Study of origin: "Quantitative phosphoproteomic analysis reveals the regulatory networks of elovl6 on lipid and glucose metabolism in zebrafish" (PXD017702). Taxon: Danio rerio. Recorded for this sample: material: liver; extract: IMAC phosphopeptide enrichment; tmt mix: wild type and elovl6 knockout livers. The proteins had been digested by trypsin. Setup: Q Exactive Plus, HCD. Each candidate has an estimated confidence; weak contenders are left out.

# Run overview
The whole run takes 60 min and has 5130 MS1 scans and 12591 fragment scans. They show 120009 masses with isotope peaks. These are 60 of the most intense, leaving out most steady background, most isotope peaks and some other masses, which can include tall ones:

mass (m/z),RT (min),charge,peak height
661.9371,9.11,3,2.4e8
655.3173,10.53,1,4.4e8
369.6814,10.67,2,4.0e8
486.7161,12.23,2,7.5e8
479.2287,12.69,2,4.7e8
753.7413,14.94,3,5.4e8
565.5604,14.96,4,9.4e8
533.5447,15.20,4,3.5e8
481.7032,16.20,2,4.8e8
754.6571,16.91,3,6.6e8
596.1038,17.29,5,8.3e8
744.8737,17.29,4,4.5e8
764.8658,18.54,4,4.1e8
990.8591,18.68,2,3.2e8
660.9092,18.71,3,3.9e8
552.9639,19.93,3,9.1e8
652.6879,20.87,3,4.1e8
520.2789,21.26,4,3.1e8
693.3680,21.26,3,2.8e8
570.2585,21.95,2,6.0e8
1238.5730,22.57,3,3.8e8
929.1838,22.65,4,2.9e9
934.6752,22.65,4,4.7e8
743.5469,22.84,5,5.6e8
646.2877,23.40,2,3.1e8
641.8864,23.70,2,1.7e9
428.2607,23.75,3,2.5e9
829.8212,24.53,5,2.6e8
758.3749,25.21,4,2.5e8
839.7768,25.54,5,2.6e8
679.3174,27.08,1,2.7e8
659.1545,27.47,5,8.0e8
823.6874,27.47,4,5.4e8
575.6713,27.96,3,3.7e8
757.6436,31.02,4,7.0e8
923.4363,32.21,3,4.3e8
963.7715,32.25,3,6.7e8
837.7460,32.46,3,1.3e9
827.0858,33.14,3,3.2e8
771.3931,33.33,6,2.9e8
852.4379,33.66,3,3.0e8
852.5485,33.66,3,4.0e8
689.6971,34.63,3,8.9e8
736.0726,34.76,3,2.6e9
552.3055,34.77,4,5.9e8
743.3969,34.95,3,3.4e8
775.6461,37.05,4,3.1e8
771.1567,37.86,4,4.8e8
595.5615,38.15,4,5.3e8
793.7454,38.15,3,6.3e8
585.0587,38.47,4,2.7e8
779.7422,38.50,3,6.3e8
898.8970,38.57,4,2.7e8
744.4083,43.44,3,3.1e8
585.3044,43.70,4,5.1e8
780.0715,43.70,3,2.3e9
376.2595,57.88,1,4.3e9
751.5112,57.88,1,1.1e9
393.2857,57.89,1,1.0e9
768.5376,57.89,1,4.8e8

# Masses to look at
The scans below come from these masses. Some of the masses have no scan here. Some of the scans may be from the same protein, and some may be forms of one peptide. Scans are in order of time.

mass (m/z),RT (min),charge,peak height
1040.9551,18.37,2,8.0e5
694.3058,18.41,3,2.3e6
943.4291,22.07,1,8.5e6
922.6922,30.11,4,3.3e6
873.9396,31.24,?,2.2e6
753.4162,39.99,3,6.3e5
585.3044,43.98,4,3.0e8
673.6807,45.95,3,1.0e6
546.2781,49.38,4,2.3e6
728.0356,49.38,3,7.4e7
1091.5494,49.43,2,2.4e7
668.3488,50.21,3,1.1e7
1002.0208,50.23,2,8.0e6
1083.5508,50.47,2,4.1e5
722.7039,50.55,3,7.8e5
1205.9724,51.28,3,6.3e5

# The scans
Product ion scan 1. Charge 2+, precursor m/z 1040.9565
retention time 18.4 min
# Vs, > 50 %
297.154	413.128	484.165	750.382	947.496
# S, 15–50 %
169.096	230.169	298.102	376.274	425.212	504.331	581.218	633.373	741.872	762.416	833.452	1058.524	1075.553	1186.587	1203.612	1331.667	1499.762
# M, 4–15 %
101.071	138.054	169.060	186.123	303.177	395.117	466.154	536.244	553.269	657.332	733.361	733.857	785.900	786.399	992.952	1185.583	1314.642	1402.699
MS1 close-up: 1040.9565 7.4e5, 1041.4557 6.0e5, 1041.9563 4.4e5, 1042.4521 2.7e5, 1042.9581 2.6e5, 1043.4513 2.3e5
Fragment assignments:
immonium Q: 101.071
b2-H3PO4+: 169.060
AP internal: 169.096
tag ion: 230.169
PAQ internal: 297.154
b3-H3PO4+: 298.102
y1+: 376.274
b4-H3PO4+: 413.128
PAQQ internal: 425.212
b5-H3PO4+: 484.165
y2+: 504.331
PAQQQ internal: 553.269
b6-H3PO4+: 581.218
y3+: 633.373
y9-H2O++: 657.332
y11-NH3++: 741.872
y11++: 750.382
y4+: 762.416
y12++: 785.900
y12++ M+1: 786.399
y5+: 833.452
y6+: 947.496
y7-NH3+: 1058.524
y7+: 1075.553
y8-NH3+: 1186.587
y8+: 1203.612
y9-NH3+: 1314.642
y9+: 1331.667
y10+: 1402.699
y11+: 1499.762
Matches: {"(ac)-S(ph)GEDAPAQQQNAEEQK(tmt)": 0.99}
Source protein: Synaptic vesicle membrane protein VAT-1 homolog (vat1, Q8JFV8)

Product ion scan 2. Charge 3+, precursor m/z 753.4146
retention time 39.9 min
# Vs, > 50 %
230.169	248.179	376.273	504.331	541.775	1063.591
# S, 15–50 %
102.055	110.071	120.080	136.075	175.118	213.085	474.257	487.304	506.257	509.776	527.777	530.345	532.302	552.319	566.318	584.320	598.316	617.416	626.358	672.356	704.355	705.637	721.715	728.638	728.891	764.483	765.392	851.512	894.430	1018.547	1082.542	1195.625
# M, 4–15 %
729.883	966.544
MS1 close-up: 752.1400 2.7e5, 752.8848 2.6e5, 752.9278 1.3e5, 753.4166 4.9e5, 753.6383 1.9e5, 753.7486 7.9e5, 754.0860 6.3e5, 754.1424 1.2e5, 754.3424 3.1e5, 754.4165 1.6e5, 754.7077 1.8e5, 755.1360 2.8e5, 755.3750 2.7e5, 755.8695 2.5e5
Fragment assignments:
immonium E: 102.055
immonium F: 120.080
immonium Y: 136.075
PD internal: 213.085
tag ion: 230.169
y1+: 376.273
y2-NH3+: 487.304
y2+: 504.331
b6++: 506.257
y7++: 532.302
b7++: 541.775
b8++: 598.316
y3+: 617.416
b10++: 704.355
y4+: 764.483
y5+: 851.512
y6+: 966.544
b7-CH4SO+: 1018.547
y7+: 1063.591
b7+: 1082.542
b8+: 1195.625
Matches: {"(tmt)-RYSEVM(ox)ALPDSFIQK(tmt)": 0.99}
Source protein: Pyruvate kinase (pklr, Q7SXK3)

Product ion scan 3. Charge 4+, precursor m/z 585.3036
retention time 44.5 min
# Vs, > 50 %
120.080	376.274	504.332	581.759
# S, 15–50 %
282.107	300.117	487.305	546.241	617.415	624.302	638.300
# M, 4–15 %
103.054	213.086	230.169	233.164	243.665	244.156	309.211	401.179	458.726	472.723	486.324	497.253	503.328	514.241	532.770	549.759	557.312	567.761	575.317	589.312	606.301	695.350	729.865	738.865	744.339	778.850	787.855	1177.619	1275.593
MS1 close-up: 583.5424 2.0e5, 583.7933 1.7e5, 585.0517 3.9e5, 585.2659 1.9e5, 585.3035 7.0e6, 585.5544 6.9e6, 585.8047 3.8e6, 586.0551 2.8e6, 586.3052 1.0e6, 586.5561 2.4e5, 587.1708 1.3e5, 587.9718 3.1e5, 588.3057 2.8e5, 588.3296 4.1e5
Against scan 2, the neutral mass is about 79.96 Da heavier. The peaks in common include that scan's y1+, y2+ and y3+. Shifted by that mass, divided by the ion's charge: scan 2's b6++ to 546.241, b7++ to 581.759, b8+ to 1275.593, b8++ to 638.300, b10++ to 744.339.
Fragment assignments:
immonium F: 120.080
PD internal: 213.086
tag ion: 230.169
y2-NH3++: 244.156
PDS-H2O internal: 282.107
PDS internal: 300.117
y3++: 309.211
y1+: 376.274
b5++: 472.723
y2-H2O+: 486.324
y2-NH3+: 487.305
b6-H3PO4++: 497.253
y2+: 504.332
b7-H3PO4++: 532.770
b6++: 546.241
b7++: 581.759
b8-H3PO4++: 589.312
y3+: 617.415
b8++: 638.300
b10-H3PO4++: 695.350
b11-H3PO4++: 738.865
b10++: 744.339
b11-H2O++: 778.850
b11++: 787.855
b8-H3PO4+: 1177.619
b8+: 1275.593
Matches: {"(tmt)-RYS(ph)EVM(ox)ALPDSFIQK(tmt)": 0.99}
Source protein: Pyruvate kinase (pklr, Q7SXK3)

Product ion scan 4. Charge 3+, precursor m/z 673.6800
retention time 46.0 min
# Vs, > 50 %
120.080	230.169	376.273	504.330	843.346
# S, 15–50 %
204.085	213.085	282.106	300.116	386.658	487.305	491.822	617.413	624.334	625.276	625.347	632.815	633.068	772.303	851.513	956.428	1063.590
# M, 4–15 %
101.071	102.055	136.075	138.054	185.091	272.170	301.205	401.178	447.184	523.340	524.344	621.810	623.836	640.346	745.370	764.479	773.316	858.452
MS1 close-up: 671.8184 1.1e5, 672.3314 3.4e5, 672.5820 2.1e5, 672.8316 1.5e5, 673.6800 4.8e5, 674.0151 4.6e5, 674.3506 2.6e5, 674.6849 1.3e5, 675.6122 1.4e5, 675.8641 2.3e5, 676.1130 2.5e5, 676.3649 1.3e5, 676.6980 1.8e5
Against scan 3, the neutral mass is about 319.17 Da lighter. Recurring here: scan 3's y1+, y2+ and y3+. Moved by the same mass: that scan's b8+ to 956.428 (b6+ here).
Fragment assignments:
immonium Q: 101.071
immonium E: 102.055
immonium F: 120.080
PD-CO internal: 185.091
PD internal: 213.085
tag ion: 230.169
PDS-H2O internal: 282.106
PDS internal: 300.116
y1+: 376.273
EVM(ox)A internal: 447.184
y2-NH3+: 487.305
y2+: 504.330
y3+: 617.413
b3+: 625.276
b5-H3PO4+: 745.370
y4+: 764.479
b4+: 772.303
b5+: 843.346
y5+: 851.513
b6-H3PO4+: 858.452
b6+: 956.428
y7+: 1063.590
Matches: {"(tmt)-S(ph)EVM(ox)ALPDSFIQK(tmt)": 0.99}
Source protein: Pyruvate kinase (pklr, Q7SXK3)

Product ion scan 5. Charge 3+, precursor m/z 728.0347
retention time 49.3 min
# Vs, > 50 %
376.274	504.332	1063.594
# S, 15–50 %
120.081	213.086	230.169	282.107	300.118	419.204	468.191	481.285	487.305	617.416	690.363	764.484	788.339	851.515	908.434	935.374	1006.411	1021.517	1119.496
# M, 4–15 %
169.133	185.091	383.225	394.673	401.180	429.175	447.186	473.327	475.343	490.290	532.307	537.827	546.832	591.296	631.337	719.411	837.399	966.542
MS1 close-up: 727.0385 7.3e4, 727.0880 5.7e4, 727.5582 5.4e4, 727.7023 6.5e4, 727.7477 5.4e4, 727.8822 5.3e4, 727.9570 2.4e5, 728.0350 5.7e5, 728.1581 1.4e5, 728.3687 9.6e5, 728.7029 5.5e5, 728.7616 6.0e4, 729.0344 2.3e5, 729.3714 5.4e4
Against scan 3, this peptide measures about 156.10 Da lighter. The peaks in common include that scan's y1+, y2+ and y3+. Shifted by that mass: that scan's b8+ to 1119.496 (b7+ here).
Fragment assignments:
immonium F: 120.081
PD-CO internal: 185.091
PD internal: 213.086
tag ion: 230.169
PDS-H2O internal: 282.107
PDS internal: 300.118
y1+: 376.274
EVM(ox)A internal: 447.186
y2-NH3+: 487.305
y2+: 504.332
b3-H3PO4+: 591.296
y3+: 617.416
b4-H3PO4+: 690.363
y4+: 764.484
b4+: 788.339
b5-H3PO4+: 837.399
y5+: 851.515
b6-H3PO4+: 908.434
b5+: 935.374
y6+: 966.542
b6+: 1006.411
b7-H3PO4+: 1021.517
y7+: 1063.594
b7+: 1119.496
Matches: {"(tmt)-YS(ph)EVM(ox)ALPDSFIQK(tmt)": 0.99}
Source protein: Pyruvate kinase (pklr, Q7SXK3)

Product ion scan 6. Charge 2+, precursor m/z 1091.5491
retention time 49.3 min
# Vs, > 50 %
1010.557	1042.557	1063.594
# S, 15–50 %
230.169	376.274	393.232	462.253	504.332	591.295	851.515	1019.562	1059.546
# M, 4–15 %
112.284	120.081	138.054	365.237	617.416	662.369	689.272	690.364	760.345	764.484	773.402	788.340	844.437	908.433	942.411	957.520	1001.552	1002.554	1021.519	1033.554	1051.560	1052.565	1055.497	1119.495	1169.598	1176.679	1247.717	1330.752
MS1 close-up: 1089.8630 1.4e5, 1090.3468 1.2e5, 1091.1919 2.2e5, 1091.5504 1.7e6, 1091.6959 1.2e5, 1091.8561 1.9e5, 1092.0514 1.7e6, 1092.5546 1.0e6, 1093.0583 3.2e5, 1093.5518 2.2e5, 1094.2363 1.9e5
The same neutral mass as scan 5, at another charge and at about the same time. Recurring here: scan 5's b4+, b7+, y1+, y2+, y3+, y4+, y5+ and y7+.
Fragment assignments:
immonium F: 120.081
tag ion: 230.169
a1+: 365.237
y1+: 376.274
b1+: 393.232
b2-H3PO4+: 462.253
y2+: 504.332
b3-H3PO4+: 591.295
y3+: 617.416
b3+: 689.272
b4-H3PO4+: 690.364
a4+: 760.345
y4+: 764.484
b4+: 788.340
y5+: 851.515
b6-H3PO4+: 908.433
b6-CH4SO+: 942.411
b7-H3PO4+: 1021.519
p-H3PO4++: 1042.557
b7-CH4SO+: 1055.497
p-CH4SO++: 1059.546
y7+: 1063.594
b7+: 1119.495
y8+: 1176.679
y9+: 1247.717
y10-CH4SO+: 1330.752
Matches: {"(tmt)-YS(ph)EVM(ox)ALPDSFIQK(tmt)": 0.99}
Source protein: Pyruvate kinase (pklr, Q7SXK3)

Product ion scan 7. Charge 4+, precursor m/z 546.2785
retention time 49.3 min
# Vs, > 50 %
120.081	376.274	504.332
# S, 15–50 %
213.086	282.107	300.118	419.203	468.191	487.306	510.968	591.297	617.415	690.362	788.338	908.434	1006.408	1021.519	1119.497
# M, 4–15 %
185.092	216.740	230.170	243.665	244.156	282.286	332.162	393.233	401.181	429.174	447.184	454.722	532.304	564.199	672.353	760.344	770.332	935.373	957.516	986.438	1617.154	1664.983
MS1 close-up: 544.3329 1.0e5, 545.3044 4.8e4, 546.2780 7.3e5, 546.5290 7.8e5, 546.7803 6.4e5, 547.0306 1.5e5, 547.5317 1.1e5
Same neutral mass as scan 6, in a different charge state and at about the same time. The peaks in common include scan 6's b1+, b4+, b7+, y1+, y2+ and y3+.
Fragment assignments:
immonium F: 120.081
PD-CO internal: 185.092
PD internal: 213.086
tag ion: 230.170
y2-NH3++: 244.156
PDS-H2O internal: 282.107
PDS internal: 300.118
M(ox)AL internal: 332.162
y1+: 376.274
b1+: 393.233
PDSF internal: 447.184
y2-NH3+: 487.306
y2+: 504.332
y7++: 532.304
b3-H3PO4+: 591.297
y3+: 617.415
b4-H3PO4+: 690.362
a4+: 760.344
b4-H2O+: 770.332
b4+: 788.338
b6-H3PO4+: 908.434
b5+: 935.373
b6+: 1006.408
b7-H3PO4+: 1021.519
b7+: 1119.497
Matches: {"(tmt)-YS(ph)EVM(ox)ALPDSFIQK(tmt)": 0.99}
Source protein: Pyruvate kinase (pklr, Q7SXK3)

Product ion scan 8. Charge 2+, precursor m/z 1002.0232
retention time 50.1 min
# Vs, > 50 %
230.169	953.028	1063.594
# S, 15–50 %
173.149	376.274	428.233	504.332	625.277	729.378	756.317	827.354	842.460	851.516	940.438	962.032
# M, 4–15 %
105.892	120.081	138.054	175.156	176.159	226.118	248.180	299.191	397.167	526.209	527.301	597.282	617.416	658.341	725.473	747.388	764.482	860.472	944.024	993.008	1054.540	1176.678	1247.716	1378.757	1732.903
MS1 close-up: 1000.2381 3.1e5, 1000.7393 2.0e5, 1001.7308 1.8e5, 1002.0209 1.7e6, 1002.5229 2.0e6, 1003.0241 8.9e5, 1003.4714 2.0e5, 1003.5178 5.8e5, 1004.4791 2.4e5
Against scan 4, this peptide measures about 15.99 Da lighter. The peaks in common include scan 4's b3+, y1+, y2+, y3+, y4+, y5+ and y7+. Moved by the same mass: that scan's b4+ to 756.317, b5+ to 827.354, b6+ to 940.438.
Fragment assignments:
immonium F: 120.081
tag ion: 230.169
y1+: 376.274
b1+: 397.167
b2-H3PO4+: 428.233
y2+: 504.332
b2+: 526.209
b3-H3PO4+: 527.301
a3+: 597.282
y3+: 617.416
b3+: 625.277
b4-H3PO4+: 658.341
b5-H3PO4+: 729.378
b4+: 756.317
y4+: 764.482
b5+: 827.354
b6-H3PO4+: 842.460
y5+: 851.516
b6+: 940.438
p-H3PO4++: 953.028
p-H2O++: 993.008
b8-H3PO4+: 1054.540
y7+: 1063.594
y8+: 1176.678
y9+: 1247.716
y10+: 1378.757
Matches: {"(tmt)-S(ph)EVMALPDSFIQK(tmt)": 0.99}
Source protein: Pyruvate kinase (pklr, Q7SXK3)

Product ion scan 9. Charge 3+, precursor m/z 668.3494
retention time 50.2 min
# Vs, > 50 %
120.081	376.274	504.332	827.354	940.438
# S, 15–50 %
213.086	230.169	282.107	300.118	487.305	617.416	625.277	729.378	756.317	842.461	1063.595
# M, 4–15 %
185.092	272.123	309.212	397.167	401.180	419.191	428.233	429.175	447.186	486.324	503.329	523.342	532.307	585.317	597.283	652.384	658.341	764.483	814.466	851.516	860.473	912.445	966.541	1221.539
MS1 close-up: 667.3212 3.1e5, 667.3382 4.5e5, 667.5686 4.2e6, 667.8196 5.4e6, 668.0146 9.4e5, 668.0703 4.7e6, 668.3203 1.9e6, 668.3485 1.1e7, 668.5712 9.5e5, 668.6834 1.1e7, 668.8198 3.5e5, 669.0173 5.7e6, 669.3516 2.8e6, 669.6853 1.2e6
Same neutral mass as scan 8, at another charge and at about the same time. Shared peaks include scan 8's b5+, b6+, y1+, y2+, y3+, y4+, y5+ and y7+.
Fragment assignments:
immonium F: 120.081
PD-CO internal: 185.092
PD internal: 213.086
tag ion: 230.169
PDS-H2O internal: 282.107
PDS internal: 300.118
y3++: 309.212
y1+: 376.274
b1+: 397.167
b2-H3PO4+: 428.233
PDSF internal: 447.186
y2-H2O+: 486.324
y2-NH3+: 487.305
y2+: 504.332
a3+: 597.283
y3+: 617.416
b3+: 625.277
b4-H3PO4+: 658.341
b5-H3PO4+: 729.378
b4+: 756.317
y4+: 764.483
b5+: 827.354
b6-H3PO4+: 842.461
y5+: 851.516
a6+: 912.445
b6+: 940.438
y6+: 966.541
y7+: 1063.595
b9-H2O+: 1221.539
Matches: {"(tmt)-S(ph)EVMALPDSFIQK(tmt)": 0.99}
Source protein: Pyruvate kinase (pklr, Q7SXK3)

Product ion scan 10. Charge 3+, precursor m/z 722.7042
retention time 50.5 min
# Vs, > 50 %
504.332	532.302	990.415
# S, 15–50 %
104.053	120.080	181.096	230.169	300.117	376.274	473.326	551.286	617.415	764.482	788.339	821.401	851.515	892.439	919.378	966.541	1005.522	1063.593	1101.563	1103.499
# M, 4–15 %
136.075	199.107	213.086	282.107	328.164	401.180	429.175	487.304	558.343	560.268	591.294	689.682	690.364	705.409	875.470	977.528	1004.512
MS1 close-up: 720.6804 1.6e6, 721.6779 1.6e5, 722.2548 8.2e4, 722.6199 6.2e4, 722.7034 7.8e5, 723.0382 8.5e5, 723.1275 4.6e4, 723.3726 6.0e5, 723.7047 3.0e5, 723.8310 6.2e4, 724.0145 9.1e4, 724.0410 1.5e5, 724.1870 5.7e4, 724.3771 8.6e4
Relative to scan 5, the neutral mass is about 15.99 Da lighter. The peaks in common include scan 5's b4+, y1+, y2+, y3+, y4+, y5+, y6+ and y7+. Shifted by that mass: that scan's b5+ to 919.378, b6+ to 990.415, b7+ to 1103.499.
Fragment assignments:
immonium M: 104.053
immonium F: 120.080
immonium Y: 136.075
PD internal: 213.086
tag ion: 230.169
PDS-H2O internal: 282.107
PDS internal: 300.117
y1+: 376.274
y2-NH3+: 487.304
y2+: 504.332
y7++: 532.302
PDSFI internal: 560.268
b3-H3PO4+: 591.294
y3+: 617.415
b4-H3PO4+: 690.364
y4+: 764.482
b4+: 788.339
b5-H3PO4+: 821.401
y5+: 851.515
b6-H3PO4+: 892.439
b5+: 919.378
y6+: 966.541
b6+: 990.415
b7-H3PO4+: 1005.522
y7+: 1063.593
b7+: 1103.499
Matches: {"(tmt)-YS(ph)EVMALPDSFIQK(tmt)": 0.99}
Source protein: Pyruvate kinase (pklr, Q7SXK3)

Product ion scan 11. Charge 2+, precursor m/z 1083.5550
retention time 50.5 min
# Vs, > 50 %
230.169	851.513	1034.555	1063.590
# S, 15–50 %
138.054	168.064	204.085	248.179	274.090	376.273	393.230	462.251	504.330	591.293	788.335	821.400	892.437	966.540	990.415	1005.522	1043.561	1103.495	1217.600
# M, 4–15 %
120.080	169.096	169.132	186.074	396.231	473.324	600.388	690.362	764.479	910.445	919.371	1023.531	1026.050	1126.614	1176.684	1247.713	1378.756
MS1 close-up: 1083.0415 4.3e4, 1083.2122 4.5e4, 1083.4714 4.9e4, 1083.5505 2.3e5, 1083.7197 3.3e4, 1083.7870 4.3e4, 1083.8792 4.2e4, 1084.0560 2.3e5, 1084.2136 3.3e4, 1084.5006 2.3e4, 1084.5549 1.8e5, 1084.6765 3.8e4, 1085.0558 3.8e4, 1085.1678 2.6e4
Same neutral mass as scan 10, in a different charge state and at about the same time. Recurring here: that scan's b6+, b7+, y1+, y2+, y4+, y5+, y6+ and y7+.
Fragment assignments:
immonium F: 120.080
tag ion: 230.169
y1+: 376.273
b1+: 393.230
b2-H3PO4+: 462.251
y2+: 504.330
b3-H3PO4+: 591.293
y3-NH3+: 600.388
b4-H3PO4+: 690.362
y4+: 764.479
b4+: 788.335
b5-H3PO4+: 821.400
y5+: 851.513
b6-H3PO4+: 892.437
b5+: 919.371
y6+: 966.540
b6+: 990.415
b7-H3PO4+: 1005.522
p-H3PO4++: 1034.555
y7+: 1063.590
b7+: 1103.495
y8+: 1176.684
b9-H3PO4+: 1217.600
y9+: 1247.713
y10+: 1378.756
Matches: {"(tmt)-YS(ph)EVMALPDSFIQK(tmt)": 0.99}
Source protein: Pyruvate kinase (pklr, Q7SXK3)

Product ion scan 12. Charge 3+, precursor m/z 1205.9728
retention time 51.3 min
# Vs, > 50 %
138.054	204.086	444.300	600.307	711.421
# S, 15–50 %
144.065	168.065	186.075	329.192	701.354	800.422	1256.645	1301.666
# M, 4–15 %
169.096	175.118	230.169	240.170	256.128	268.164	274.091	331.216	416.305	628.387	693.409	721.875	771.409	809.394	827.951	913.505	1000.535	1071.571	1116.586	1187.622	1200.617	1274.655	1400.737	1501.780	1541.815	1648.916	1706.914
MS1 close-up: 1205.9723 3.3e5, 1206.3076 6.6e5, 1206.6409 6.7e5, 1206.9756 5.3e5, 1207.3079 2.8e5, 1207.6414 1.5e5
Fragment assignments: no assignments
Matches: none found

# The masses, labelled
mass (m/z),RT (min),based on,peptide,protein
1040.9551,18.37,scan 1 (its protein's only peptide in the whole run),(ac)-S(ph)GEDAPAQQQNAEEQK(tmt),vat1 (rests on one peptide)
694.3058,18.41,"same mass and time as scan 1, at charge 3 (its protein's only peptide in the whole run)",(ac)-S(ph)GEDAPAQQQNAEEQK(tmt),vat1 (rests on one peptide)
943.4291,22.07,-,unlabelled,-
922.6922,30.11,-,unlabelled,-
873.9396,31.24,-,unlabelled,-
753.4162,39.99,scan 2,(tmt)-RYSEVM(ox)ALPDSFIQK(tmt),pklr
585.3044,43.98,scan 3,(tmt)-RYS(ph)EVM(ox)ALPDSFIQK(tmt),pklr
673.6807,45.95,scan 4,(tmt)-S(ph)EVM(ox)ALPDSFIQK(tmt),pklr
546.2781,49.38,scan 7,(tmt)-YS(ph)EVM(ox)ALPDSFIQK(tmt),pklr
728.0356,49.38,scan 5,(tmt)-YS(ph)EVM(ox)ALPDSFIQK(tmt),pklr
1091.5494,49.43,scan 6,(tmt)-YS(ph)EVM(ox)ALPDSFIQK(tmt),pklr
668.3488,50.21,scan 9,(tmt)-S(ph)EVMALPDSFIQK(tmt),pklr
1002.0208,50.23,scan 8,(tmt)-S(ph)EVMALPDSFIQK(tmt),pklr
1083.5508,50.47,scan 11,(tmt)-YS(ph)EVMALPDSFIQK(tmt),pklr
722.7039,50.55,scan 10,(tmt)-YS(ph)EVMALPDSFIQK(tmt),pklr
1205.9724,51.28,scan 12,unlabelled,-

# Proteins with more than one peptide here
- Scans 2, 3, 4, 5, 6, 7, 8, 9, 10 and 11: 3 peptides of Pyruvate kinase (pklr, Q7SXK3). These scans cover residues 7-21 of its 538 residues.